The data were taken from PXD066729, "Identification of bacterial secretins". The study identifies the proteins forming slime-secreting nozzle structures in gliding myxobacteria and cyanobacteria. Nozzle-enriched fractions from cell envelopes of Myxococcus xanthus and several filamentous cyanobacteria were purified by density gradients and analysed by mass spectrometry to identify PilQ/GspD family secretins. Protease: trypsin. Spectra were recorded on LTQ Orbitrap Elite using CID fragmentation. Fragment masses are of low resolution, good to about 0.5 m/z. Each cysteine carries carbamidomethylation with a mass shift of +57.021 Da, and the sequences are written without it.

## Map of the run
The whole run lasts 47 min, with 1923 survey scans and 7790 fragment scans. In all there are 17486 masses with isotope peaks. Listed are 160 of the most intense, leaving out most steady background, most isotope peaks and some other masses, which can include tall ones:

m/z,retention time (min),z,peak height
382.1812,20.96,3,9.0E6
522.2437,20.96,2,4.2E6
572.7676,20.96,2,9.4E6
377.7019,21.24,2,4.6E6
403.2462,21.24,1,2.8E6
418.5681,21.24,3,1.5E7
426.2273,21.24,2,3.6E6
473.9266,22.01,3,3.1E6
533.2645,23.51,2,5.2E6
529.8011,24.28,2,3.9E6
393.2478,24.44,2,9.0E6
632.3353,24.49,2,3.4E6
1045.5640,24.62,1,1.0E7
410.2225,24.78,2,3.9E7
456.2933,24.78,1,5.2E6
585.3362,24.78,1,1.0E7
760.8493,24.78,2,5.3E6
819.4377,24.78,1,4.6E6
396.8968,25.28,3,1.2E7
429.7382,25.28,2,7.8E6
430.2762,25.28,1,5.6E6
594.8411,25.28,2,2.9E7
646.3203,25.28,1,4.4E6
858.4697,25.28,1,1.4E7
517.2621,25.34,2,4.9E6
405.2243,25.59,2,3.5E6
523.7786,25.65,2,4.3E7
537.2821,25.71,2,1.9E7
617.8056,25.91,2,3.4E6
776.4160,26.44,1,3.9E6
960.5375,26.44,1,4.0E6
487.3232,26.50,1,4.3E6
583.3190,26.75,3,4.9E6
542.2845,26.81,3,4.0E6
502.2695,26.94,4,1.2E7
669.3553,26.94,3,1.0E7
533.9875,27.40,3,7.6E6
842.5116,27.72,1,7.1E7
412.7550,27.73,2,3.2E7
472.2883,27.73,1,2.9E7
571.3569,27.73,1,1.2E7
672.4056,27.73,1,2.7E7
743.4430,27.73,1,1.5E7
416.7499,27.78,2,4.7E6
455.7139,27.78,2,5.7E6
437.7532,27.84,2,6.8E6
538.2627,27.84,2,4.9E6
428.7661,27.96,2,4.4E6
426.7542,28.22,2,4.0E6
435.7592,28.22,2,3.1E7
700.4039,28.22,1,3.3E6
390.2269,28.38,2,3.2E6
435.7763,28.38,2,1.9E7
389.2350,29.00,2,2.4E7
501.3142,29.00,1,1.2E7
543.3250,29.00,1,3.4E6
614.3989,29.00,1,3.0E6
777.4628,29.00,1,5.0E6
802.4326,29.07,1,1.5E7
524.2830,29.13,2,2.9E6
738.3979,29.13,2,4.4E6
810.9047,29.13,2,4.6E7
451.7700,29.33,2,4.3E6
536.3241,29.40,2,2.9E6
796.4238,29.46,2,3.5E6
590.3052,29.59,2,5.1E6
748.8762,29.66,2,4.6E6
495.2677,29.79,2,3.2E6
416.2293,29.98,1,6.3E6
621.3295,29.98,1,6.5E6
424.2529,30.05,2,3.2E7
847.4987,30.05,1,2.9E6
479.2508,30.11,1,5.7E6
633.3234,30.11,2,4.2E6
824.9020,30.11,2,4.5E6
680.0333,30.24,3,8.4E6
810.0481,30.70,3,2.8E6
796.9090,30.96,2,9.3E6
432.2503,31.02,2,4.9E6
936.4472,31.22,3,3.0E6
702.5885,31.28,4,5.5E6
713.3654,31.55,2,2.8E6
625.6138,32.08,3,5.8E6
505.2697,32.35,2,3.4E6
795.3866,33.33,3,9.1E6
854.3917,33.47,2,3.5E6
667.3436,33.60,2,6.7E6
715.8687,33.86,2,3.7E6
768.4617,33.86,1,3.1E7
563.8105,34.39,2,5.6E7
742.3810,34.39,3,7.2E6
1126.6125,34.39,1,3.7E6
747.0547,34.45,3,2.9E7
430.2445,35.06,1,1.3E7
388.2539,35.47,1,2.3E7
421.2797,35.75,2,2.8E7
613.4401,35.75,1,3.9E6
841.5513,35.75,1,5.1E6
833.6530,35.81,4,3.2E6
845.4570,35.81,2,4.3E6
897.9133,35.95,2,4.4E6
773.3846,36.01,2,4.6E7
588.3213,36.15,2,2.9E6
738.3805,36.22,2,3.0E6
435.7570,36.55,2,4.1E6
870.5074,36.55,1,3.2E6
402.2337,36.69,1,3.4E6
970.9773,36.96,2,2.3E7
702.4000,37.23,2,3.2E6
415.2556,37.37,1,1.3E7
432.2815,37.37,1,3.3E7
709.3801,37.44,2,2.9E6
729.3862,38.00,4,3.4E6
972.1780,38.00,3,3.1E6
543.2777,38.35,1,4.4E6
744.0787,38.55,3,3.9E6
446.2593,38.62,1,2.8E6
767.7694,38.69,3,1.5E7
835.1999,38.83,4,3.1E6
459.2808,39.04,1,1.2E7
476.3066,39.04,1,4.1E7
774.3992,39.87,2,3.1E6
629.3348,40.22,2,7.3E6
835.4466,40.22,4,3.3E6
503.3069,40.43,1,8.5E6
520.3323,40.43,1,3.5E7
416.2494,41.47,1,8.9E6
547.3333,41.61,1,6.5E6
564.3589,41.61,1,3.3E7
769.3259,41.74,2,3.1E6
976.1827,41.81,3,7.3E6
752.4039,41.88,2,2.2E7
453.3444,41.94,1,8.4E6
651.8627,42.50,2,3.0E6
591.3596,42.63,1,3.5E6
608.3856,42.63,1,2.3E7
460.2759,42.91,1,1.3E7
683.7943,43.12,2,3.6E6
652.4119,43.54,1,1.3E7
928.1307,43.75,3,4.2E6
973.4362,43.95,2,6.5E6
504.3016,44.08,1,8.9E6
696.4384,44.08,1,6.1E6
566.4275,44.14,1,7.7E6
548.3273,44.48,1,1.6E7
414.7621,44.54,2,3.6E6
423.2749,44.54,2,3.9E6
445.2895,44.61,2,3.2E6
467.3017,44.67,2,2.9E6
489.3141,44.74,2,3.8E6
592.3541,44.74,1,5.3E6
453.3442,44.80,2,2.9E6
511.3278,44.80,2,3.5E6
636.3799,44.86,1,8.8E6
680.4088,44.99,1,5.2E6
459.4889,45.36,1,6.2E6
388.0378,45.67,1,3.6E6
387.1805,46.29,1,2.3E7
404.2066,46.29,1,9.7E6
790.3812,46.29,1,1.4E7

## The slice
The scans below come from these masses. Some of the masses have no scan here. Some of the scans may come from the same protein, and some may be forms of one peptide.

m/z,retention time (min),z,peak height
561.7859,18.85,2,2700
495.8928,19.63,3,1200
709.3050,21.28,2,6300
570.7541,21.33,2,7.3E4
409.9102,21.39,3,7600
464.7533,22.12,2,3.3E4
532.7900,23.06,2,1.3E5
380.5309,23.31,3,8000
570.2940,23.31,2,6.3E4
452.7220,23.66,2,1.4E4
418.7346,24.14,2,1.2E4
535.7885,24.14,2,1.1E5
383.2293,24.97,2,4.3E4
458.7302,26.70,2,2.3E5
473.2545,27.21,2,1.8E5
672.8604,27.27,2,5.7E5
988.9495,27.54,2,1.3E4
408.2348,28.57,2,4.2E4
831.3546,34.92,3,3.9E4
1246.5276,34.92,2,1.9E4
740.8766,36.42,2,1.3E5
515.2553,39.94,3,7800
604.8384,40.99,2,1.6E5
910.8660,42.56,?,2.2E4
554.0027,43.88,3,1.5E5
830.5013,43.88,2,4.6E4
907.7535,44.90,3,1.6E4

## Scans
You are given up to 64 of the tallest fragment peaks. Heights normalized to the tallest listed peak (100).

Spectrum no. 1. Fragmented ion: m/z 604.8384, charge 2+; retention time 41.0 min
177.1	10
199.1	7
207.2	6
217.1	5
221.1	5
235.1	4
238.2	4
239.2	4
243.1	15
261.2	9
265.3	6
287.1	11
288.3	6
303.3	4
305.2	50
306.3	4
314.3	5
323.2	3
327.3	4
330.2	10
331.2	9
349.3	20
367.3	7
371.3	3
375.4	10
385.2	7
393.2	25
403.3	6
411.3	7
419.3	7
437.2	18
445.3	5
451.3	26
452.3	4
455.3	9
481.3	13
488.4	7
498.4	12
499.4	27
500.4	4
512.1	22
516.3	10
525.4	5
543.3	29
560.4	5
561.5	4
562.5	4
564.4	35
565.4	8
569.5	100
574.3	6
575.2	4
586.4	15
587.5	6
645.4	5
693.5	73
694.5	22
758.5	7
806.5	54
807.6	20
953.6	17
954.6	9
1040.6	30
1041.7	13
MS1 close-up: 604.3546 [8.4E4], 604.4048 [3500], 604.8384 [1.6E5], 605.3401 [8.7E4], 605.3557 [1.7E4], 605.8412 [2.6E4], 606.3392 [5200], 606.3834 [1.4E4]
Call: APSFLELYIR 99%
From: TonB-dependent receptor (MXAN_6579, Q1CY23, Myxococcus xanthus)
Annotated peaks:
177.1	10 = ?
199.1	7 = ?
207.2	6 = ?
217.1	5 = ?
221.1	5 = ?
235.1	4 = ?
238.2	4 = b3-18
239.2	4 = ?
243.1	15 = ?
261.2	9 = ?
265.3	6 = ?
287.1	11 = ?
288.3	6 = y2
303.3	4 = ?
305.2	50 = ?
306.3	4 = ?
314.3	5 = ?
323.2	3 = ?
327.3	4 = ?
330.2	10 = ?
331.2	9 = ?
349.3	20 = ?
367.3	7 = ?
371.3	3 = ?
375.4	10 = a4
385.2	7 = b4-18
393.2	25 = ?
403.3	6 = b4
411.3	7 = ?
419.3	7 = ?
437.2	18 = ?
445.3	5 = ?
451.3	26 = y3
452.3	4 = y3 M+1
455.3	9 = ?
481.3	13 = ?
488.4	7 = a5
498.4	12 = b5-18
499.4	27 = ?
500.4	4 = ?
512.1	22 = ?
516.3	10 = b5
525.4	5 = ?
543.3	29 = ?
560.4	5 = ?
561.5	4 = ?
562.5	4 = ?
564.4	35 = y4
565.4	8 = y4 M+1
569.5	100 = y9^2
574.3	6 = ?
575.2	4 = ?
586.4	15 = ?
587.5	6 = ?
645.4	5 = b6
693.5	73 = y5
694.5	22 = y5 M+1
758.5	7 = b7
806.5	54 = y6
807.6	20 = y6 M+1
953.6	17 = y7
954.6	9 = y7 M+1
1040.6	30 = y8
1041.7	13 = y8 M+1

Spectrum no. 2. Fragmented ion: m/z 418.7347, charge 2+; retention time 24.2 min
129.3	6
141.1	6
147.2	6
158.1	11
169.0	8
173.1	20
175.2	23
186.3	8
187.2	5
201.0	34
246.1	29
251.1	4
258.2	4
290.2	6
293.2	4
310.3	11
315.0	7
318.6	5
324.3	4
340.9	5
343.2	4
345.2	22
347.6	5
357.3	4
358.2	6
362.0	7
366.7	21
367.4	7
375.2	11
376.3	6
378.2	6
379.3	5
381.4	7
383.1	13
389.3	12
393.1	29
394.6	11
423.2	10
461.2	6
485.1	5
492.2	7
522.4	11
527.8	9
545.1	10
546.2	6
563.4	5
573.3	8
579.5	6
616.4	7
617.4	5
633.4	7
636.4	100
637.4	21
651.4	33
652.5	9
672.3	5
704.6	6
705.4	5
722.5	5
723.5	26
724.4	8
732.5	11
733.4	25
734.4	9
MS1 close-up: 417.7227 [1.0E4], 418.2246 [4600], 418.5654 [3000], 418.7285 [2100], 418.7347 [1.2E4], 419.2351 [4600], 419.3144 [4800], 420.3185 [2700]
Call: LSGYAVAR 95%
From: Lipoprotein (MXAN_2160, Q1DAE0, Myxococcus xanthus)
Annotated peaks:
129.3	6 = ?
141.1	6 = ?
147.2	6 = ?
158.1	11 = y1-17
169.0	8 = ?
173.1	20 = a2
175.2	23 = y1
186.3	8 = ?
187.2	5 = ?
201.0	34 = b2
246.1	29 = y2
251.1	4 = ?
258.2	4 = b3
290.2	6 = ?
293.2	4 = ?
310.3	11 = ?
315.0	7 = ?
318.6	5 = ?
324.3	4 = ?
340.9	5 = ?
343.2	4 = ?
345.2	22 = y3
347.6	5 = ?
357.3	4 = ?
358.2	6 = ?
362.0	7 = ?
366.7	21 = ?
367.4	7 = ?
375.2	11 = ?
376.3	6 = ?
378.2	6 = ?
379.3	5 = ?
381.4	7 = ?
383.1	13 = ?
389.3	12 = ?
393.1	29 = ?
394.6	11 = ?
423.2	10 = ?
461.2	6 = ?
485.1	5 = ?
492.2	7 = b5
522.4	11 = ?
527.8	9 = ?
545.1	10 = ?
546.2	6 = ?
563.4	5 = ?
573.3	8 = b6-18
579.5	6 = ?
616.4	7 = ?
617.4	5 = ?
633.4	7 = ?
636.4	100 = y6
637.4	21 = y6 M+1
651.4	33 = ?
652.5	9 = ?
672.3	5 = ?
704.6	6 = ?
705.4	5 = ?
722.5	5 = ?
723.5	26 = y7
724.4	8 = y7 M+1
732.5	11 = ?
733.4	25 = ?
734.4	9 = ?

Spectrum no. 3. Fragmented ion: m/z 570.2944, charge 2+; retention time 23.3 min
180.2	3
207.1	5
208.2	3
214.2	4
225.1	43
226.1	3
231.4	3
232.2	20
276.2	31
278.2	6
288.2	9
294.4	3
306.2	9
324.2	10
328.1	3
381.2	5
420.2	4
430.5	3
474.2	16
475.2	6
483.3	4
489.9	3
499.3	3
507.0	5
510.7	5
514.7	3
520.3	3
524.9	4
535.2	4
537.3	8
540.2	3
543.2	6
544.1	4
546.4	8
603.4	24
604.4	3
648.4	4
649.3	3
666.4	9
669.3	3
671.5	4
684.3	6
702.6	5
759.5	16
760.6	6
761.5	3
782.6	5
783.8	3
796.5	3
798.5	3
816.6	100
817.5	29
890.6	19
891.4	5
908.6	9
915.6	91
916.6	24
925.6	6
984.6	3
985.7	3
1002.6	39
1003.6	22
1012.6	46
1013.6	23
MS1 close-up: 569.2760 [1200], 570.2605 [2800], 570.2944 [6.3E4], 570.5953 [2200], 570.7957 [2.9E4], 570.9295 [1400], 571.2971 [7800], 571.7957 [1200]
Call: HSVGGVELEGR 99%
From: TonB-dependent receptor (MXAN_6579, Q1CY23, Myxococcus xanthus)
Annotated peaks:
180.2	3 = ?
207.1	5 = b2-18
208.2	3 = ?
214.2	4 = y2-18
225.1	43 = b2
226.1	3 = ?
231.4	3 = ?
232.2	20 = y2
276.2	31 = ?
278.2	6 = ?
288.2	9 = ?
294.4	3 = ?
306.2	9 = b3-18
324.2	10 = b3
328.1	3 = ?
381.2	5 = b4
420.2	4 = b5-18
430.5	3 = ?
474.2	16 = y4
475.2	6 = y4 M+1
483.3	4 = ?
489.9	3 = ?
499.3	3 = ?
507.0	5 = ?
510.7	5 = ?
514.7	3 = ?
520.3	3 = ?
524.9	4 = ?
535.2	4 = ?
537.3	8 = b6
540.2	3 = ?
543.2	6 = ?
544.1	4 = ?
546.4	8 = ?
603.4	24 = y5
604.4	3 = y5 M+1
648.4	4 = b7-18
649.3	3 = ?
666.4	9 = b7
669.3	3 = ?
671.5	4 = ?
684.3	6 = y6-18
702.6	5 = ?
759.5	16 = y7
760.6	6 = y7 M+1
761.5	3 = ?
782.6	5 = ?
783.8	3 = ?
796.5	3 = ?
798.5	3 = y8-18
816.6	100 = y8
817.5	29 = y8 M+1
890.6	19 = b9-18
891.4	5 = b9-18 M+1
908.6	9 = b9
915.6	91 = y9
916.6	24 = y9 M+1
925.6	6 = ?
984.6	3 = y10-18
985.7	3 = ?
1002.6	39 = y10
1003.6	22 = y10 M+1
1012.6	46 = ?
1013.6	23 = ?

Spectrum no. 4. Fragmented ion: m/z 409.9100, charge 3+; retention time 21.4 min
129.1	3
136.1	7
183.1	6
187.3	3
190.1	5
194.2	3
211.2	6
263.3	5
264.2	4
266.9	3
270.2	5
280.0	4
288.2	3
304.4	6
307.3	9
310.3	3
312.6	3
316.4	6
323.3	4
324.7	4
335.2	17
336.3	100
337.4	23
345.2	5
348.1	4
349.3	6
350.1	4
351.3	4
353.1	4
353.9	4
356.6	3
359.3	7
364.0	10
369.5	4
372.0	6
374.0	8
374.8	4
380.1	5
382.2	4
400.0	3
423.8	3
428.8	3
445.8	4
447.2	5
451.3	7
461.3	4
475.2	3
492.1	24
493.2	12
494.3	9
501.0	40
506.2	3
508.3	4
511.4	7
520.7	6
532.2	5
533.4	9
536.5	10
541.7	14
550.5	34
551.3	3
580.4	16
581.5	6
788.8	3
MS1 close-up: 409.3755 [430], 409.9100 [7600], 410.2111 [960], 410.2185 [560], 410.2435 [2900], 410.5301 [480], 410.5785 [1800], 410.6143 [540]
Call: KVVLAHSGAFAK 90%
From: 5'-nucleotidase family protein (MXAN_2661, Q1D8Z3, Myxococcus xanthus)
Annotated peaks:
129.1	3 = ?
136.1	7 = ?
183.1	6 = ?
187.3	3 = ?
190.1	5 = ?
194.2	3 = ?
211.2	6 = ?
263.3	5 = ?
264.2	4 = ?
266.9	3 = ?
270.2	5 = ?
280.0	4 = ?
288.2	3 = ?
304.4	6 = ?
307.3	9 = ?
310.3	3 = ?
312.6	3 = ?
316.4	6 = ?
323.3	4 = ?
324.7	4 = ?
335.2	17 = ?
336.3	100 = ?
337.4	23 = ?
345.2	5 = ?
348.1	4 = ?
349.3	6 = ?
350.1	4 = ?
351.3	4 = ?
353.1	4 = ?
353.9	4 = ?
356.6	3 = ?
359.3	7 = ?
364.0	10 = ?
369.5	4 = ?
372.0	6 = ?
374.0	8 = ?
374.8	4 = ?
380.1	5 = ?
382.2	4 = ?
400.0	3 = ?
423.8	3 = ?
428.8	3 = ?
445.8	4 = ?
447.2	5 = ?
451.3	7 = ?
461.3	4 = ?
475.2	3 = ?
492.1	24 = y10-18^2
493.2	12 = ?
494.3	9 = ?
501.0	40 = y10^2
506.2	3 = ?
508.3	4 = ?
511.4	7 = b5
520.7	6 = ?
532.2	5 = ?
533.4	9 = ?
536.5	10 = ?
541.7	14 = b11^2 or y11-18^2
550.5	34 = y11^2
551.3	3 = ?
580.4	16 = y6
581.5	6 = y6 M+1
788.8	3 = ?

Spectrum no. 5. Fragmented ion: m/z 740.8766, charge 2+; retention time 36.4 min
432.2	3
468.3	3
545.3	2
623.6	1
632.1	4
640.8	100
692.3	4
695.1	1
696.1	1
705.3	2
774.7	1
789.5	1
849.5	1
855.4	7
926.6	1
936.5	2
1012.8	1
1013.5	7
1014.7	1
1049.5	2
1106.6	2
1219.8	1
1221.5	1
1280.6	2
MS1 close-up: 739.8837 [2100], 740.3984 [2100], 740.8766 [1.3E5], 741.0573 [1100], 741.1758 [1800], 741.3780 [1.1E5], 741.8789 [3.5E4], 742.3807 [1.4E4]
Call: AEPGLSAYFIEQR 99%
From: Alginate export domain-containing protein (MXAN_0219, Q1DFS2, Myxococcus xanthus)
Annotated peaks:
432.2	3 = y3
468.3	3 = b5
545.3	2 = y4
623.6	1 = ?
632.1	4 = ?
640.8	100 = y11^2
692.3	4 = y5
695.1	1 = ?
696.1	1 = ?
705.3	2 = y12^2
774.7	1 = ?
789.5	1 = ?
849.5	1 = ?
855.4	7 = y6
926.6	1 = ?
936.5	2 = b9
1012.8	1 = ?
1013.5	7 = y8
1014.7	1 = y8 M+1
1049.5	2 = b10
1106.6	2 = ?
1219.8	1 = ?
1221.5	1 = ?
1280.6	2 = ?

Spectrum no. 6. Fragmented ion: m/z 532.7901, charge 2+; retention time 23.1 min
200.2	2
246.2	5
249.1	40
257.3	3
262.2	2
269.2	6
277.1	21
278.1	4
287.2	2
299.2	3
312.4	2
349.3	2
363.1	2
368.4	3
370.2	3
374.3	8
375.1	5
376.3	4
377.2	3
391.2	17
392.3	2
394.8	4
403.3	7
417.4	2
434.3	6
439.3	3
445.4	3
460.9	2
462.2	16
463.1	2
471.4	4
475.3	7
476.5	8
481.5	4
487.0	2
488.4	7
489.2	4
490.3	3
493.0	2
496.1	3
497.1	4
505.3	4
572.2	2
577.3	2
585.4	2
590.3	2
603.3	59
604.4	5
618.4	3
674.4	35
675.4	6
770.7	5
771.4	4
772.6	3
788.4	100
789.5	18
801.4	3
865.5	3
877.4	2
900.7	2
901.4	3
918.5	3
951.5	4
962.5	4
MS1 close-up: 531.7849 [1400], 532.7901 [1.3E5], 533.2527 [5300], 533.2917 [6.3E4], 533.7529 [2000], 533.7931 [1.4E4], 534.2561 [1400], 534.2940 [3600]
Call: LYNAAGTQVK 99%
From: Serine protease (MXAN_6352, Q1CYP7, Myxococcus xanthus)
Annotated peaks:
200.2	2 = ?
246.2	5 = y2
249.1	40 = a2
257.3	3 = ?
262.2	2 = ?
269.2	6 = ?
277.1	21 = b2
278.1	4 = ?
287.2	2 = ?
299.2	3 = ?
312.4	2 = ?
349.3	2 = ?
363.1	2 = ?
368.4	3 = ?
370.2	3 = ?
374.3	8 = y3
375.1	5 = ?
376.3	4 = ?
377.2	3 = ?
391.2	17 = b3
392.3	2 = b3 M+1
394.8	4 = ?
403.3	7 = ?
417.4	2 = ?
434.3	6 = a4
439.3	3 = ?
445.4	3 = ?
460.9	2 = ?
462.2	16 = b4
463.1	2 = b4 M+1
471.4	4 = ?
475.3	7 = y4
476.5	8 = y9^2
481.5	4 = ?
487.0	2 = ?
488.4	7 = ?
489.2	4 = ?
490.3	3 = ?
493.0	2 = ?
496.1	3 = ?
497.1	4 = ?
505.3	4 = ?
572.2	2 = b6-18
577.3	2 = ?
585.4	2 = ?
590.3	2 = b6
603.3	59 = y6
604.4	5 = y6 M+1
618.4	3 = ?
674.4	35 = y7
675.4	6 = y7 M+1
770.7	5 = ?
771.4	4 = ?
772.6	3 = ?
788.4	100 = y8
789.5	18 = y8 M+1
801.4	3 = b8-18
865.5	3 = ?
877.4	2 = ?
900.7	2 = ?
901.4	3 = b9-17
918.5	3 = b9
951.5	4 = y9
962.5	4 = ?

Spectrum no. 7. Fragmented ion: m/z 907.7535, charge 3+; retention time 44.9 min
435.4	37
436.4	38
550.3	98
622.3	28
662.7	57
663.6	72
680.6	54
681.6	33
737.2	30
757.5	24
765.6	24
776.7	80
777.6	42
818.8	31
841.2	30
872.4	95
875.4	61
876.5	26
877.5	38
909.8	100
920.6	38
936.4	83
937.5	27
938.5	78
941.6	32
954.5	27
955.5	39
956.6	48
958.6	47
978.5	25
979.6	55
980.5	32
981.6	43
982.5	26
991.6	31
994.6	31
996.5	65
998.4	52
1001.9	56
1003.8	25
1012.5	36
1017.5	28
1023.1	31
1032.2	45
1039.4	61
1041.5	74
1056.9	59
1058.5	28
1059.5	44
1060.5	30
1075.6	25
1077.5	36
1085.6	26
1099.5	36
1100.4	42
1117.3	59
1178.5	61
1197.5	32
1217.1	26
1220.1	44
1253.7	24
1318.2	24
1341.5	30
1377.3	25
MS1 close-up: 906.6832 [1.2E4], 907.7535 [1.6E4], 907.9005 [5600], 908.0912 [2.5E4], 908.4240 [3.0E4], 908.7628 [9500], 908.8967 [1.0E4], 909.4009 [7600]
Call: SFFDEHSLYYVDVDDLETIQER with an M+1 precursor 50%; alternatively other 50%
From: Membrane protein (MXAN_0441, Q1DF62, Myxococcus xanthus), if the peptide is right
Annotated peaks:
435.4	37 = ?
436.4	38 = ?
550.3	98 = ?
622.3	28 = ?
662.7	57 = ?
663.6	72 = ?
680.6	54 = ?
681.6	33 = ?
737.2	30 = ?
757.5	24 = y6-18
765.6	24 = ?
776.7	80 = ?
777.6	42 = ?
818.8	31 = ?
841.2	30 = ?
872.4	95 = ?
875.4	61 = ?
876.5	26 = ?
877.5	38 = ?
909.8	100 = ?
920.6	38 = ?
936.4	83 = y15^2
937.5	27 = ?
938.5	78 = ?
941.6	32 = ?
954.5	27 = ?
955.5	39 = ?
956.6	48 = ?
958.6	47 = ?
978.5	25 = ?
979.6	55 = y16^2
980.5	32 = ?
981.6	43 = ?
982.5	26 = ?
991.6	31 = ?
994.6	31 = ?
996.5	65 = ?
998.4	52 = ?
1001.9	56 = ?
1003.8	25 = ?
1012.5	36 = ?
1017.5	28 = ?
1023.1	31 = ?
1032.2	45 = ?
1039.4	61 = ?
1041.5	74 = ?
1056.9	59 = ?
1058.5	28 = ?
1059.5	44 = ?
1060.5	30 = ?
1075.6	25 = ?
1077.5	36 = ?
1085.6	26 = ?
1099.5	36 = ?
1100.4	42 = ?
1117.3	59 = ?
1178.5	61 = ?
1197.5	32 = ?
1217.1	26 = ?
1220.1	44 = ?
1253.7	24 = ?
1318.2	24 = ?
1341.5	30 = ?
1377.3	25 = ?

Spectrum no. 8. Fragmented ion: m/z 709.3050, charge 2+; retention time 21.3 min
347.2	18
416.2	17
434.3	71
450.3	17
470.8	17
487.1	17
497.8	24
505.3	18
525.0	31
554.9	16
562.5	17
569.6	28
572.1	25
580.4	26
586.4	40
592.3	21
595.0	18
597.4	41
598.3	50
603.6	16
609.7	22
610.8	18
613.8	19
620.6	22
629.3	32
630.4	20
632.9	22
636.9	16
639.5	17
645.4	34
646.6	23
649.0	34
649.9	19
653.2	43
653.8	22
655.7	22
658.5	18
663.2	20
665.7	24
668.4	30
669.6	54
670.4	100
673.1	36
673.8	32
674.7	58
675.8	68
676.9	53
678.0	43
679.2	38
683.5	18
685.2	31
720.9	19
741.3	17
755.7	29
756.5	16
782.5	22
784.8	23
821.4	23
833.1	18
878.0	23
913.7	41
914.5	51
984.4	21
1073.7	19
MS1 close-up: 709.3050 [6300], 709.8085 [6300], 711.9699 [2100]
Call: AADSCGTSAYSTAR 99%
From: Uncharacterized protein (MXAN_2876, Q1D8D6, Myxococcus xanthus)
Annotated peaks:
347.2	18 = y3
416.2	17 = ?
434.3	71 = y4
450.3	17 = ?
470.8	17 = ?
487.1	17 = ?
497.8	24 = ?
505.3	18 = b5
525.0	31 = ?
554.9	16 = ?
562.5	17 = ?
569.6	28 = ?
572.1	25 = ?
580.4	26 = y5-17
586.4	40 = ?
592.3	21 = ?
595.0	18 = ?
597.4	41 = y5
598.3	50 = ?
603.6	16 = ?
609.7	22 = ?
610.8	18 = ?
613.8	19 = ?
620.6	22 = ?
629.3	32 = ?
630.4	20 = ?
632.9	22 = ?
636.9	16 = ?
639.5	17 = ?
645.4	34 = ?
646.6	23 = ?
649.0	34 = ?
649.9	19 = ?
653.2	43 = ?
653.8	22 = ?
655.7	22 = ?
658.5	18 = ?
663.2	20 = b7
665.7	24 = ?
668.4	30 = y6
669.6	54 = ?
670.4	100 = ?
673.1	36 = ?
673.8	32 = y13^2
674.7	58 = ?
675.8	68 = ?
676.9	53 = ?
678.0	43 = ?
679.2	38 = ?
683.5	18 = ?
685.2	31 = ?
720.9	19 = ?
741.3	17 = ?
755.7	29 = ?
756.5	16 = ?
782.5	22 = ?
784.8	23 = ?
821.4	23 = b9
833.1	18 = ?
878.0	23 = ?
913.7	41 = y9
914.5	51 = ?
984.4	21 = b10
1073.7	19 = ?

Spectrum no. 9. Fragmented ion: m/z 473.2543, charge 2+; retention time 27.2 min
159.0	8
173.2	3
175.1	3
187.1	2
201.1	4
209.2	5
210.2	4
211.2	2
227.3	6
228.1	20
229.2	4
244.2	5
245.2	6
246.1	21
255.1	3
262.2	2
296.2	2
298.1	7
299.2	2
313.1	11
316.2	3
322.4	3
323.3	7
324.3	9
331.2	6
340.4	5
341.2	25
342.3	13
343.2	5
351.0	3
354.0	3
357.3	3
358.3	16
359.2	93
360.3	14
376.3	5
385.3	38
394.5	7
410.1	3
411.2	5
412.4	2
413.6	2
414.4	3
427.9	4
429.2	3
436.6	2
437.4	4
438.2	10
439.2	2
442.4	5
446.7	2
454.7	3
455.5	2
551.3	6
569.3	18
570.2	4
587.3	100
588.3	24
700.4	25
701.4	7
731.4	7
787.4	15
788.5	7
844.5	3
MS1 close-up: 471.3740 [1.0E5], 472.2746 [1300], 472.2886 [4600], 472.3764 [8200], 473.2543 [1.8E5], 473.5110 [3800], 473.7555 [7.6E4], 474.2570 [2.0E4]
Call: TGSLDLPSR 99%
From: TonB-dependent receptor (MXAN_6579, Q1CY23, Myxococcus xanthus)
Annotated peaks:
159.0	8 = b2
173.2	3 = ?
175.1	3 = y1
187.1	2 = ?
201.1	4 = ?
209.2	5 = ?
210.2	4 = ?
211.2	2 = ?
227.3	6 = ?
228.1	20 = b3-18
229.2	4 = ?
244.2	5 = y2-18
245.2	6 = y2-17
246.1	21 = b3
255.1	3 = ?
262.2	2 = y2
296.2	2 = ?
298.1	7 = ?
299.2	2 = ?
313.1	11 = ?
316.2	3 = ?
322.4	3 = ?
323.3	7 = ?
324.3	9 = ?
331.2	6 = a4
340.4	5 = ?
341.2	25 = b4-18 or y3-18
342.3	13 = ?
343.2	5 = ?
351.0	3 = ?
354.0	3 = ?
357.3	3 = ?
358.3	16 = ?
359.2	93 = y3 or b4
360.3	14 = ?
376.3	5 = ?
385.3	38 = y7-18^2
394.5	7 = ?
410.1	3 = ?
411.2	5 = ?
412.4	2 = ?
413.6	2 = ?
414.4	3 = ?
427.9	4 = ?
429.2	3 = ?
436.6	2 = ?
437.4	4 = ?
438.2	10 = ?
439.2	2 = ?
442.4	5 = ?
446.7	2 = ?
454.7	3 = ?
455.5	2 = ?
551.3	6 = ?
569.3	18 = b6-18
570.2	4 = b6-18 M+1
587.3	100 = y5
588.3	24 = y5 M+1
700.4	25 = y6
701.4	7 = y6 M+1
731.4	7 = ?
787.4	15 = y7
788.5	7 = y7 M+1
844.5	3 = y8

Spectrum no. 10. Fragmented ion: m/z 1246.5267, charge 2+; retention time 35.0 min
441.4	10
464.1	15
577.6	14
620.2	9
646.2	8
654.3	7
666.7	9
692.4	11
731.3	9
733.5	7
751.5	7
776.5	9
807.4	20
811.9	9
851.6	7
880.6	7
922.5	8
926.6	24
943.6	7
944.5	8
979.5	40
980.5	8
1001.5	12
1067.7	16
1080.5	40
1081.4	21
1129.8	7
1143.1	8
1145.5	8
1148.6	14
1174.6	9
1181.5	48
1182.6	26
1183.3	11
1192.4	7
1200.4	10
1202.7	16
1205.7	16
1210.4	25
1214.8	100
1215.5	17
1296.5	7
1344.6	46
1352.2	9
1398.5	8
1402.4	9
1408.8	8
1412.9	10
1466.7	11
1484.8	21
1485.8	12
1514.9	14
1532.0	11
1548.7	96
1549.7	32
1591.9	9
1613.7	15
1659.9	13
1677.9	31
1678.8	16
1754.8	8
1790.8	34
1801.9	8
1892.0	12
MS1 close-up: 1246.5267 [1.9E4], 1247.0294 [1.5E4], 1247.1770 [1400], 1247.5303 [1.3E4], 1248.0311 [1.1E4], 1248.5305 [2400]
Call: GPADM(ox)LTLEGM(ox)YTTGDDDLSDSR 98%
From: Alginate export domain-containing protein (MXAN_0219, Q1DFS2, Myxococcus xanthus)
Annotated peaks:
441.4	10 = ?
464.1	15 = y4
577.6	14 = ?
620.2	9 = ?
646.2	8 = ?
654.3	7 = ?
666.7	9 = ?
692.4	11 = y6
731.3	9 = ?
733.5	7 = ?
751.5	7 = ?
776.5	9 = ?
807.4	20 = y7
811.9	9 = ?
851.6	7 = ?
880.6	7 = ?
922.5	8 = y8
926.6	24 = b9-18
943.6	7 = ?
944.5	8 = b9
979.5	40 = y9
980.5	8 = y9 M+1
1001.5	12 = b10
1067.7	16 = y19-18^2
1080.5	40 = y10
1081.4	21 = y10 M+1
1129.8	7 = ?
1143.1	8 = ?
1145.5	8 = ?
1148.6	14 = b11
1174.6	9 = ?
1181.5	48 = y11
1182.6	26 = y11 M+1
1183.3	11 = ?
1192.4	7 = ?
1200.4	10 = ?
1202.7	16 = ?
1205.7	16 = ?
1210.4	25 = ?
1214.8	100 = ?
1215.5	17 = ?
1296.5	7 = ?
1344.6	46 = y12
1352.2	9 = ?
1398.5	8 = ?
1402.4	9 = ?
1408.8	8 = ?
1412.9	10 = ?
1466.7	11 = ?
1484.8	21 = ?
1485.8	12 = ?
1514.9	14 = ?
1532.0	11 = ?
1548.7	96 = y14
1549.7	32 = y14 M+1
1591.9	9 = ?
1613.7	15 = ?
1659.9	13 = ?
1677.9	31 = y15
1678.8	16 = y15 M+1
1754.8	8 = ?
1790.8	34 = y16
1801.9	8 = ?
1892.0	12 = y17

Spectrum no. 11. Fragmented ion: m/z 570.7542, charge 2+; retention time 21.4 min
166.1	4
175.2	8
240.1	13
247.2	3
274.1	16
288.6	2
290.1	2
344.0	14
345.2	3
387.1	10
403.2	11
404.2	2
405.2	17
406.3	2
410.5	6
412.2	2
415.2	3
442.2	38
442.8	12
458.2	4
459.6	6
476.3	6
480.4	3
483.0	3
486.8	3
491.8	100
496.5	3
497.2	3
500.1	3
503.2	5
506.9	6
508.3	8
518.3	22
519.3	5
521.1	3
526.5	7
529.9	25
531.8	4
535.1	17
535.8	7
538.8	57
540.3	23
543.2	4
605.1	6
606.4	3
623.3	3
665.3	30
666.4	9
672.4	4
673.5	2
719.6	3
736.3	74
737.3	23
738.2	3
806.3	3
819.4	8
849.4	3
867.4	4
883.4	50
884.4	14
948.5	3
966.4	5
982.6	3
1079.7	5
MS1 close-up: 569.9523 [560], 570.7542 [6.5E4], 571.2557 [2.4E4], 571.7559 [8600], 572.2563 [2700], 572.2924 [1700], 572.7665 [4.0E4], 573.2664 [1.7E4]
Call: ASVM(ox)AM(ox)DEVR 99%
From: TonB-dependent receptor (MXAN_6579, Q1CY23, Myxococcus xanthus)
Annotated peaks:
166.1	4 = ?
175.2	8 = y1
240.1	13 = b3-18
247.2	3 = ?
274.1	16 = y2
288.6	2 = ?
290.1	2 = ?
344.0	14 = ?
345.2	3 = ?
387.1	10 = b4-18
403.2	11 = y3
404.2	2 = y3 M+1
405.2	17 = b4
406.3	2 = b4 M+1
410.5	6 = ?
412.2	2 = ?
415.2	3 = ?
442.2	38 = y7^2
442.8	12 = ?
458.2	4 = b5-18
459.6	6 = ?
476.3	6 = b5
480.4	3 = ?
483.0	3 = ?
486.8	3 = ?
491.8	100 = y8^2
496.5	3 = ?
497.2	3 = ?
500.1	3 = ?
503.2	5 = ?
506.9	6 = ?
508.3	8 = ?
518.3	22 = y4
519.3	5 = y4 M+1
521.1	3 = ?
526.5	7 = ?
529.9	25 = ?
531.8	4 = ?
535.1	17 = y9^2
535.8	7 = ?
538.8	57 = ?
540.3	23 = ?
543.2	4 = ?
605.1	6 = ?
606.4	3 = ?
623.3	3 = b6
665.3	30 = y5
666.4	9 = y5 M+1
672.4	4 = ?
673.5	2 = ?
719.6	3 = ?
736.3	74 = y6
737.3	23 = y6 M+1
738.2	3 = ?
806.3	3 = ?
819.4	8 = ?
849.4	3 = b8-18
867.4	4 = b8
883.4	50 = y7
884.4	14 = y7 M+1
948.5	3 = b9-18
966.4	5 = b9
982.6	3 = y8
1079.7	5 = ?

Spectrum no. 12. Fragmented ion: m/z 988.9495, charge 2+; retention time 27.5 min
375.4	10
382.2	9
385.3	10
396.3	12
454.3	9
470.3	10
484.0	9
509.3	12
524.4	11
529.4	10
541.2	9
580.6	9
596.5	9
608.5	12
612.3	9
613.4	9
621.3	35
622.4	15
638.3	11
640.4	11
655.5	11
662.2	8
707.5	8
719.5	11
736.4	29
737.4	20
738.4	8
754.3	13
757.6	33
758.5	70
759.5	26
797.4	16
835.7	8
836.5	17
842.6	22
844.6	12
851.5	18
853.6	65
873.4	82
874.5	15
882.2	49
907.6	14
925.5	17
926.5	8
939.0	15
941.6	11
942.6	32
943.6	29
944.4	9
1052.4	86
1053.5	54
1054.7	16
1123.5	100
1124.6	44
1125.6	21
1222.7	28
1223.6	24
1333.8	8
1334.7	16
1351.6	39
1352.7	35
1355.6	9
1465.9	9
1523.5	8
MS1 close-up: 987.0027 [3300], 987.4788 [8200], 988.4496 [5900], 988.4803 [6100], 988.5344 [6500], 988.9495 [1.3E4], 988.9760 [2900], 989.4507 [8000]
Call: VNGPSGIEVASNDDGCATGR with an M+1 precursor 90%
From: Serine protease (MXAN_6352, Q1CYP7, Myxococcus xanthus)
Annotated peaks:
375.4	10 = ?
382.2	9 = ?
385.3	10 = ?
396.3	12 = ?
454.3	9 = ?
470.3	10 = ?
484.0	9 = ?
509.3	12 = ?
524.4	11 = ?
529.4	10 = ?
541.2	9 = ?
580.6	9 = ?
596.5	9 = ?
608.5	12 = b7-17
612.3	9 = ?
613.4	9 = ?
621.3	35 = y6
622.4	15 = y6 M+1
638.3	11 = ?
640.4	11 = ?
655.5	11 = ?
662.2	8 = ?
707.5	8 = ?
719.5	11 = ?
736.4	29 = y7
737.4	20 = ?
738.4	8 = ?
754.3	13 = ?
757.6	33 = ?
758.5	70 = ?
759.5	26 = ?
797.4	16 = ?
835.7	8 = ?
836.5	17 = b9-17
842.6	22 = ?
844.6	12 = ?
851.5	18 = y8
853.6	65 = b9 or y17^2
873.4	82 = ?
874.5	15 = ?
882.2	49 = y18^2
907.6	14 = b10-17
925.5	17 = ?
926.5	8 = ?
939.0	15 = y19^2
941.6	11 = ?
942.6	32 = ?
943.6	29 = ?
944.4	9 = ?
1052.4	86 = y10
1053.5	54 = y10 M+1
1054.7	16 = ?
1123.5	100 = y11
1124.6	44 = y11 M+1
1125.6	21 = ?
1222.7	28 = b13-18 or y12
1223.6	24 = ?
1333.8	8 = ?
1334.7	16 = ?
1351.6	39 = y13
1352.7	35 = y13 M+1
1355.6	9 = b14
1465.9	9 = ?
1523.5	8 = ?

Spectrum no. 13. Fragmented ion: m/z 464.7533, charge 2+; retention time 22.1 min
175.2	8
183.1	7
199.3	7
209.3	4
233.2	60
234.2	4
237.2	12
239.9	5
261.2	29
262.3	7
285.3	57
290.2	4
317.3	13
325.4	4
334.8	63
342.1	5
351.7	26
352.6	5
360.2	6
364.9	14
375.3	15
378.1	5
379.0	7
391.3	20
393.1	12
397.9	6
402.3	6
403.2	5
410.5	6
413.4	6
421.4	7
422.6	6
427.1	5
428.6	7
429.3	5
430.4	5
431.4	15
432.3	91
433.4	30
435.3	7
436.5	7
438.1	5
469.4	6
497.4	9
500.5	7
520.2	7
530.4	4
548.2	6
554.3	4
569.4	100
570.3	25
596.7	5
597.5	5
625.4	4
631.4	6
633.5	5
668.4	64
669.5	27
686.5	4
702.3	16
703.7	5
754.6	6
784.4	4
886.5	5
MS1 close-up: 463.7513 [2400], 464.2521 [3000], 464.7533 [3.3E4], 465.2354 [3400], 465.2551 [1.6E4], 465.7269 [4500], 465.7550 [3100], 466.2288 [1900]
Call: FLVHGAER 99%
From: Lipoprotein (MXAN_6574, Q1CY27, Myxococcus xanthus)
Annotated peaks:
175.2	8 = y1
183.1	7 = ?
199.3	7 = ?
209.3	4 = ?
233.2	60 = a2
234.2	4 = ?
237.2	12 = ?
239.9	5 = ?
261.2	29 = b2
262.3	7 = ?
285.3	57 = y5^2
290.2	4 = ?
317.3	13 = ?
325.4	4 = ?
334.8	63 = y6^2
342.1	5 = ?
351.7	26 = ?
352.6	5 = ?
360.2	6 = b3
364.9	14 = ?
375.3	15 = y3
378.1	5 = ?
379.0	7 = ?
391.3	20 = y7^2
393.1	12 = ?
397.9	6 = ?
402.3	6 = ?
403.2	5 = ?
410.5	6 = ?
413.4	6 = ?
421.4	7 = ?
422.6	6 = ?
427.1	5 = ?
428.6	7 = ?
429.3	5 = ?
430.4	5 = ?
431.4	15 = ?
432.3	91 = y4
433.4	30 = y4 M+1
435.3	7 = ?
436.5	7 = ?
438.1	5 = ?
469.4	6 = a4
497.4	9 = b4
500.5	7 = ?
520.2	7 = ?
530.4	4 = ?
548.2	6 = ?
554.3	4 = b5
569.4	100 = y5
570.3	25 = y5 M+1
596.7	5 = ?
597.5	5 = ?
625.4	4 = b6
631.4	6 = ?
633.5	5 = ?
668.4	64 = y6
669.5	27 = y6 M+1
686.5	4 = ?
702.3	16 = ?
703.7	5 = ?
754.6	6 = ?
784.4	4 = ?
886.5	5 = ?

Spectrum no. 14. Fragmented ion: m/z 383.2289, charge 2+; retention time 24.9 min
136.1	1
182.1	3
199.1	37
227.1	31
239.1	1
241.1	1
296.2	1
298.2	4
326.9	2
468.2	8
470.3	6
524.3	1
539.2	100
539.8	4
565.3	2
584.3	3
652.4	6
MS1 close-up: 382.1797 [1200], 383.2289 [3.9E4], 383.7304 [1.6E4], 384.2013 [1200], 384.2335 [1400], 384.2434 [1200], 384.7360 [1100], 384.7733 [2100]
Call: LLAGYTK 95%
From: Lipoprotein (MXAN_6574, Q1CY27, Myxococcus xanthus)
Annotated peaks:
136.1	1 = imm. Y
182.1	3 = ?
199.1	37 = a2
227.1	31 = b2
239.1	1 = ?
241.1	1 = ?
296.2	1 = ?
298.2	4 = b3
326.9	2 = ?
468.2	8 = y4
470.3	6 = ?
524.3	1 = ?
539.2	100 = y5
539.8	4 = ?
565.3	2 = ?
584.3	3 = ?
652.4	6 = y6

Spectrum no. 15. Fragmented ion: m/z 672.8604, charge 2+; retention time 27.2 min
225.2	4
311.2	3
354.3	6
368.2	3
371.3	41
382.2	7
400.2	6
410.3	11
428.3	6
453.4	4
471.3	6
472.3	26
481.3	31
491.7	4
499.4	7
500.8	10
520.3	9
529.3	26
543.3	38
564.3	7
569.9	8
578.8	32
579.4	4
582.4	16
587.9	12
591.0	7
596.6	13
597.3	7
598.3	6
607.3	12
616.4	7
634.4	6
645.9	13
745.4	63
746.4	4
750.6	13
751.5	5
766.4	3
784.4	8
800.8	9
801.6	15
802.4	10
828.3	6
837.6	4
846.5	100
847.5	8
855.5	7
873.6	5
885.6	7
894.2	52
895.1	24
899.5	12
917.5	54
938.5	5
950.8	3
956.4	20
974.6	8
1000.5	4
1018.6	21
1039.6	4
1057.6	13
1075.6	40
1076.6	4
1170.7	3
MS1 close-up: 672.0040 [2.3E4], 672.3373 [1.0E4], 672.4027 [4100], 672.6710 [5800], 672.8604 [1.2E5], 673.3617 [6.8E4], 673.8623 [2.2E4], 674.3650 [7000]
Call: LGVGTATSDATPVR 99%
From: Alginate export domain-containing protein (MXAN_0219, Q1DFS2, Myxococcus xanthus)
Annotated peaks:
225.2	4 = ?
311.2	3 = ?
354.3	6 = y3-17
368.2	3 = ?
371.3	41 = y3
382.2	7 = ?
400.2	6 = ?
410.3	11 = b5-18
428.3	6 = b5
453.4	4 = ?
471.3	6 = a6
472.3	26 = y4
481.3	31 = b6-18
491.7	4 = ?
499.4	7 = b6
500.8	10 = y10-18^2
520.3	9 = ?
529.3	26 = y11-18^2
543.3	38 = y5
564.3	7 = ?
569.9	8 = ?
578.8	32 = y12-18^2
579.4	4 = ?
582.4	16 = b7-18
587.9	12 = y12^2
591.0	7 = ?
596.6	13 = ?
597.3	7 = ?
598.3	6 = ?
607.3	12 = y13-18^2
616.4	7 = y13^2
634.4	6 = ?
645.9	13 = ?
745.4	63 = y7
746.4	4 = y7 M+1
750.6	13 = ?
751.5	5 = ?
766.4	3 = ?
784.4	8 = b9-18
800.8	9 = ?
801.6	15 = ?
802.4	10 = b9
828.3	6 = ?
837.6	4 = ?
846.5	100 = y8
847.5	8 = y8 M+1
855.5	7 = b10-18
873.6	5 = b10
885.6	7 = ?
894.2	52 = ?
895.1	24 = ?
899.5	12 = y9-18
917.5	54 = y9
938.5	5 = ?
950.8	3 = ?
956.4	20 = b11-18
974.6	8 = b11
1000.5	4 = y10-18
1018.6	21 = y10
1039.6	4 = ?
1057.6	13 = y11-18
1075.6	40 = y11
1076.6	4 = y11 M+1
1170.7	3 = b13

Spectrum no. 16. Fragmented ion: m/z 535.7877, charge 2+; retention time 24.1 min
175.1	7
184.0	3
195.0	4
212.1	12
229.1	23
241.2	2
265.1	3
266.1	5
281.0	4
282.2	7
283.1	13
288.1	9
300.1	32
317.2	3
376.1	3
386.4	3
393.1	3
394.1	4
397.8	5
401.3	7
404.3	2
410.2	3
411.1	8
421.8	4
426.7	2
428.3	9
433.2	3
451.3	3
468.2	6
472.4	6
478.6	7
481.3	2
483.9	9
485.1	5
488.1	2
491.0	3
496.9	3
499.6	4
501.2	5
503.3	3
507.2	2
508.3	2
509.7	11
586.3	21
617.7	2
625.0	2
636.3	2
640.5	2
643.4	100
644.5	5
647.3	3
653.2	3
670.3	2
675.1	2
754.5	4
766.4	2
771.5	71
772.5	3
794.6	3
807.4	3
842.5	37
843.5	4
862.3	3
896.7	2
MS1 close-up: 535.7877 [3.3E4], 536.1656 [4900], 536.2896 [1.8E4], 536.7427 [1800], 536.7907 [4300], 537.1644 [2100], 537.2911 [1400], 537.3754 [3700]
Call: NNAQGGGALLR 99%
From: TonB-dependent receptor (MXAN_6579, Q1CY23, Myxococcus xanthus)
Annotated peaks:
175.1	7 = y1
184.0	3 = ?
195.0	4 = ?
212.1	12 = b2-17
229.1	23 = b2
241.2	2 = ?
265.1	3 = ?
266.1	5 = ?
281.0	4 = ?
282.2	7 = b3-18
283.1	13 = b3-17
288.1	9 = y2
300.1	32 = b3
317.2	3 = ?
376.1	3 = ?
386.4	3 = ?
393.1	3 = ?
394.1	4 = ?
397.8	5 = ?
401.3	7 = y3
404.3	2 = ?
410.2	3 = b4-18
411.1	8 = b4-17
421.8	4 = y9^2
426.7	2 = ?
428.3	9 = b4
433.2	3 = ?
451.3	3 = ?
468.2	6 = b5-17
472.4	6 = y4
478.6	7 = ?
481.3	2 = ?
483.9	9 = ?
485.1	5 = ?
488.1	2 = ?
491.0	3 = ?
496.9	3 = ?
499.6	4 = ?
501.2	5 = ?
503.3	3 = ?
507.2	2 = ?
508.3	2 = ?
509.7	11 = ?
586.3	21 = y6
617.7	2 = ?
625.0	2 = ?
636.3	2 = ?
640.5	2 = ?
643.4	100 = y7
644.5	5 = y7 M+1
647.3	3 = ?
653.2	3 = b8-17
670.3	2 = b8
675.1	2 = ?
754.5	4 = ?
766.4	2 = b9-17
771.5	71 = y8
772.5	3 = y8 M+1
794.6	3 = ?
807.4	3 = ?
842.5	37 = y9
843.5	4 = y9 M+1
862.3	3 = ?
896.7	2 = ?

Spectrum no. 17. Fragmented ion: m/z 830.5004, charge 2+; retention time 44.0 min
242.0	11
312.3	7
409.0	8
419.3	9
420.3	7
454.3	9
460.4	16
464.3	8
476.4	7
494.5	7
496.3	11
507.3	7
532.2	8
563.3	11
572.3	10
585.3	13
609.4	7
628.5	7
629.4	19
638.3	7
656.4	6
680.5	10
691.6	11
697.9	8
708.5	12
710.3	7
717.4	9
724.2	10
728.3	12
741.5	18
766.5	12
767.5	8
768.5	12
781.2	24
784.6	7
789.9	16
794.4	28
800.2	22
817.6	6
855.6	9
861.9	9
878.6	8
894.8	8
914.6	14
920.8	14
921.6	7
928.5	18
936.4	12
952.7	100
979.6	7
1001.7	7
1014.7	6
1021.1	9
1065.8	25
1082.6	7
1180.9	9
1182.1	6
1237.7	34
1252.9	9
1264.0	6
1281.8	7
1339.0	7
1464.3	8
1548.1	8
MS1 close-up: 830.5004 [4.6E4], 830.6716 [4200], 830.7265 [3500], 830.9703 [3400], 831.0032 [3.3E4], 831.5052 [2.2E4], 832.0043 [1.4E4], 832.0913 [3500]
Call: VPLLGDIPLLGHLFR 99%
From: General secretion pathway protein D (gspD, Q1D9E0, Myxococcus xanthus)
Annotated peaks:
242.0	11 = ?
312.3	7 = ?
409.0	8 = ?
419.3	9 = ?
420.3	7 = ?
454.3	9 = ?
460.4	16 = ?
464.3	8 = ?
476.4	7 = ?
494.5	7 = ?
496.3	11 = ?
507.3	7 = ?
532.2	8 = ?
563.3	11 = ?
572.3	10 = y4
585.3	13 = ?
609.4	7 = ?
628.5	7 = ?
629.4	19 = y5
638.3	7 = ?
656.4	6 = ?
680.5	10 = a7
691.6	11 = ?
697.9	8 = ?
708.5	12 = b7
710.3	7 = ?
717.4	9 = ?
724.2	10 = ?
728.3	12 = ?
741.5	18 = ?
766.5	12 = ?
767.5	8 = ?
768.5	12 = ?
781.2	24 = y14^2
784.6	7 = ?
789.9	16 = ?
794.4	28 = ?
800.2	22 = ?
817.6	6 = ?
855.6	9 = y7
861.9	9 = ?
878.6	8 = ?
894.8	8 = ?
914.6	14 = ?
920.8	14 = ?
921.6	7 = ?
928.5	18 = ?
936.4	12 = ?
952.7	100 = y8
979.6	7 = ?
1001.7	7 = ?
1014.7	6 = ?
1021.1	9 = ?
1065.8	25 = y9
1082.6	7 = ?
1180.9	9 = y10
1182.1	6 = ?
1237.7	34 = y11
1252.9	9 = ?
1264.0	6 = ?
1281.8	7 = ?
1339.0	7 = b13
1464.3	8 = ?
1548.1	8 = ?

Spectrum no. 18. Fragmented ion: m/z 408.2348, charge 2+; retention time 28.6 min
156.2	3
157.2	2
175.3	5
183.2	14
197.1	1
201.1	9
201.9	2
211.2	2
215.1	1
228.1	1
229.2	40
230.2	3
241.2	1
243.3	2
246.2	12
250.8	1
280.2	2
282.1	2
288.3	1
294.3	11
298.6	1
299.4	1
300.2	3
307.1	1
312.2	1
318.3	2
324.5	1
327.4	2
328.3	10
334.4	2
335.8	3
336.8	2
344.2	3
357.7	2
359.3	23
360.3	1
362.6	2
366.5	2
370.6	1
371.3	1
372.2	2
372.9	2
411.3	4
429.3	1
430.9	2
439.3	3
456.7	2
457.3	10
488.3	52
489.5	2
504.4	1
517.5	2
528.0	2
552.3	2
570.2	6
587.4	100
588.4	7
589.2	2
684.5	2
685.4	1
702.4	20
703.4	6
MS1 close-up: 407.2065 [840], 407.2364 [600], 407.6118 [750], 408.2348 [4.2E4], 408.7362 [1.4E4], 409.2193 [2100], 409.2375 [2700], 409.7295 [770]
Call: IDVEIAR 98%
From: Outer membrane efflux protein (MXAN_4176, Q1D4S2, Myxococcus xanthus)
Annotated peaks:
156.2	3 = ?
157.2	2 = ?
175.3	5 = y1
183.2	14 = ?
197.1	1 = ?
201.1	9 = a2
201.9	2 = ?
211.2	2 = ?
215.1	1 = ?
228.1	1 = ?
229.2	40 = b2
230.2	3 = ?
241.2	1 = ?
243.3	2 = ?
246.2	12 = y2
250.8	1 = ?
280.2	2 = ?
282.1	2 = ?
288.3	1 = ?
294.3	11 = y5^2
298.6	1 = ?
299.4	1 = ?
300.2	3 = a3
307.1	1 = ?
312.2	1 = ?
318.3	2 = ?
324.5	1 = ?
327.4	2 = ?
328.3	10 = b3
334.4	2 = ?
335.8	3 = ?
336.8	2 = ?
344.2	3 = ?
357.7	2 = ?
359.3	23 = y3
360.3	1 = y3 M+1
362.6	2 = ?
366.5	2 = ?
370.6	1 = ?
371.3	1 = ?
372.2	2 = ?
372.9	2 = ?
411.3	4 = ?
429.3	1 = ?
430.9	2 = ?
439.3	3 = b4-18
456.7	2 = ?
457.3	10 = b4
488.3	52 = y4
489.5	2 = y4 M+1
504.4	1 = ?
517.5	2 = ?
528.0	2 = ?
552.3	2 = ?
570.2	6 = ?
587.4	100 = y5
588.4	7 = y5 M+1
589.2	2 = ?
684.5	2 = ?
685.4	1 = ?
702.4	20 = y6
703.4	6 = y6 M+1

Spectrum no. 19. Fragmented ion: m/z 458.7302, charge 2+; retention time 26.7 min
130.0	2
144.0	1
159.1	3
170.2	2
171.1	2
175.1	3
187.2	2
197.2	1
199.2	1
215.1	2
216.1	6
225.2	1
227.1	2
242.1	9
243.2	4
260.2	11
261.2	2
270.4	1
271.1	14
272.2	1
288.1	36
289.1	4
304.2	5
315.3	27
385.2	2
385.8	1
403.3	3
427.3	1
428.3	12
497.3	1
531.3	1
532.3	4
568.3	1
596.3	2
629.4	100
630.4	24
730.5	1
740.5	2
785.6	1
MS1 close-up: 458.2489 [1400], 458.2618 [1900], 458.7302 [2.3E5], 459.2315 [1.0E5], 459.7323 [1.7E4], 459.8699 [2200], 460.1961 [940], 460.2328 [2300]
Call: WTPEVER 99%
From: Alginate export domain-containing protein (MXAN_0219, Q1DFS2, Myxococcus xanthus)
Annotated peaks:
130.0	2 = ?
144.0	1 = ?
159.1	3 = ?
170.2	2 = ?
171.1	2 = ?
175.1	3 = y1
187.2	2 = ?
197.2	1 = ?
199.2	1 = ?
215.1	2 = ?
216.1	6 = ?
225.2	1 = ?
227.1	2 = ?
242.1	9 = ?
243.2	4 = ?
260.2	11 = a2
261.2	2 = ?
270.4	1 = ?
271.1	14 = b2-17
272.2	1 = ?
288.1	36 = b2
289.1	4 = ?
304.2	5 = y2
315.3	27 = y5^2
385.2	2 = ?
385.8	1 = ?
403.3	3 = y3
427.3	1 = ?
428.3	12 = ?
497.3	1 = ?
531.3	1 = ?
532.3	4 = y4
568.3	1 = ?
596.3	2 = ?
629.4	100 = y5
630.4	24 = y5 M+1
730.5	1 = ?
740.5	2 = ?
785.6	1 = ?

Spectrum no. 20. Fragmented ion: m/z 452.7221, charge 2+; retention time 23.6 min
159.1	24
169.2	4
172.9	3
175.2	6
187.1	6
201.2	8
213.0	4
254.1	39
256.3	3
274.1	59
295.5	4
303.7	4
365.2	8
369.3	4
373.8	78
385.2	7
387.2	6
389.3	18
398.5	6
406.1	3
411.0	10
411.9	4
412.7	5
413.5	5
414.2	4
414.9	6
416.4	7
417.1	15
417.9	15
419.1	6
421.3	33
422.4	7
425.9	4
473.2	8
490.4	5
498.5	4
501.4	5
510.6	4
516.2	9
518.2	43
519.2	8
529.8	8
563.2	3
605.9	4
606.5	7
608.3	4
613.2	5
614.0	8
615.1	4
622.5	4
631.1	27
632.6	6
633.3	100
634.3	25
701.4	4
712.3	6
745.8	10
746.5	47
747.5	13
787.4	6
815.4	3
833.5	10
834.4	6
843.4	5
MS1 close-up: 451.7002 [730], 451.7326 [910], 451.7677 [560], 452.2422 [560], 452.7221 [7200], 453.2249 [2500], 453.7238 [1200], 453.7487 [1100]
Call: ASLDEDVR 99%
From: Peptidase MA-like domain-containing protein (MXAN_5875, Q1D011, Myxococcus xanthus)
Annotated peaks:
159.1	24 = b2
169.2	4 = ?
172.9	3 = ?
175.2	6 = y1
187.1	6 = ?
201.2	8 = ?
213.0	4 = ?
254.1	39 = b3-18
256.3	3 = y2-18
274.1	59 = y2
295.5	4 = ?
303.7	4 = ?
365.2	8 = ?
369.3	4 = b4-18
373.8	78 = y6^2
385.2	7 = ?
387.2	6 = b4
389.3	18 = y3
398.5	6 = ?
406.1	3 = ?
411.0	10 = ?
411.9	4 = ?
412.7	5 = ?
413.5	5 = ?
414.2	4 = ?
414.9	6 = ?
416.4	7 = ?
417.1	15 = y7^2
417.9	15 = ?
419.1	6 = ?
421.3	33 = ?
422.4	7 = ?
425.9	4 = ?
473.2	8 = ?
490.4	5 = ?
498.5	4 = ?
501.4	5 = ?
510.6	4 = ?
516.2	9 = b5
518.2	43 = y4
519.2	8 = y4 M+1
529.8	8 = ?
563.2	3 = ?
605.9	4 = ?
606.5	7 = ?
608.3	4 = ?
613.2	5 = b6-18
614.0	8 = ?
615.1	4 = ?
622.5	4 = ?
631.1	27 = b6
632.6	6 = ?
633.3	100 = y5
634.3	25 = y5 M+1
701.4	4 = ?
712.3	6 = b7-18
745.8	10 = ?
746.5	47 = y6
747.5	13 = y6 M+1
787.4	6 = ?
815.4	3 = y7-18
833.5	10 = y7
834.4	6 = y7 M+1
843.4	5 = ?

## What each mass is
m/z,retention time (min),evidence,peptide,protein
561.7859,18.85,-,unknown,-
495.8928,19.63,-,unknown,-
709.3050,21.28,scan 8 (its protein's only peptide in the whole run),AADSCGTSAYSTAR,Uncharacterized protein (Q1D8D6) (rests on one peptide)
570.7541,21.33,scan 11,ASVM(ox)AM(ox)DEVR,TonB-dependent receptor (Q1CY23)
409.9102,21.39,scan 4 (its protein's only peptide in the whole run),KVVLAHSGAFAK,5'-nucleotidase family protein (Q1D8Z3) (rests on one peptide)
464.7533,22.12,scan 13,FLVHGAER,Lipoprotein (Q1CY27)
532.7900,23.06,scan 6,LYNAAGTQVK,Serine protease (Q1CYP7)
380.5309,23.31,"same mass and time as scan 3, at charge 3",HSVGGVELEGR,TonB-dependent receptor (Q1CY23)
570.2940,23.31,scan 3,HSVGGVELEGR,TonB-dependent receptor (Q1CY23)
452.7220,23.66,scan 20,ASLDEDVR,Peptidase MA-like domain-containing protein (Q1D011)
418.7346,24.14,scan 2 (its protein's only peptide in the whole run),LSGYAVAR,Lipoprotein (Q1DAE0) (rests on one peptide)
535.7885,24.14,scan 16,NNAQGGGALLR,TonB-dependent receptor (Q1CY23)
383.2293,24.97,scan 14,LLAGYTK,Lipoprotein (Q1CY27)
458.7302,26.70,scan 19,WTPEVER,Alginate export domain-containing protein (Q1DFS2)
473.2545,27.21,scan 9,TGSLDLPSR,TonB-dependent receptor (Q1CY23)
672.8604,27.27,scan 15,LGVGTATSDATPVR,Alginate export domain-containing protein (Q1DFS2)
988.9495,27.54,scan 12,VNGPSGIEVASNDDGCATGR with an M+1 precursor,Serine protease (Q1CYP7)
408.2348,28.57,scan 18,IDVEIAR,Outer membrane efflux protein (Q1D4S2)
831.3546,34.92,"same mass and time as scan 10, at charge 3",GPADM(ox)LTLEGM(ox)YTTGDDDLSDSR,Alginate export domain-containing protein (Q1DFS2)
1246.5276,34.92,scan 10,GPADM(ox)LTLEGM(ox)YTTGDDDLSDSR,Alginate export domain-containing protein (Q1DFS2)
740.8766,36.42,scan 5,AEPGLSAYFIEQR,Alginate export domain-containing protein (Q1DFS2)
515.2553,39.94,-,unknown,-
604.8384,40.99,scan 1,APSFLELYIR,TonB-dependent receptor (Q1CY23)
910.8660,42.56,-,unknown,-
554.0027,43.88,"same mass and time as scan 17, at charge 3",VPLLGDIPLLGHLFR,gspD
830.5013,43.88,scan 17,VPLLGDIPLLGHLFR,gspD
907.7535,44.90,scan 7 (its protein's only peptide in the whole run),SFFDEHSLYYVDVDDLETIQER with an M+1 precursor (uncertain),"Membrane protein (Q1DF62), if the peptide is right (rests on one peptide)"

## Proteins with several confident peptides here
- Scans 1, 3, 9, 11 and 16: 5 peptides of TonB-dependent receptor (MXAN_6579, Q1CY23, Myxococcus xanthus). These scans cover residues 232-242, 326-336, 370-379, 428-437 and 586-594 of its 669 residues.
- Scans 5, 10, 15 and 19: 4 peptides of Alginate export domain-containing protein (MXAN_0219, Q1DFS2, Myxococcus xanthus). These scans cover residues 156-168, 440-462 and 531-551 of its 608 residues.
- Scans 6 and 12: 2 peptides of Serine protease (MXAN_6352, Q1CYP7, Myxococcus xanthus). These scans cover residues 377-396 and 489-498 of its 545 residues.
- Scans 13 and 14: 2 peptides of Lipoprotein (MXAN_6574, Q1CY27, Myxococcus xanthus). These scans cover residues 273-287 of its 513 residues.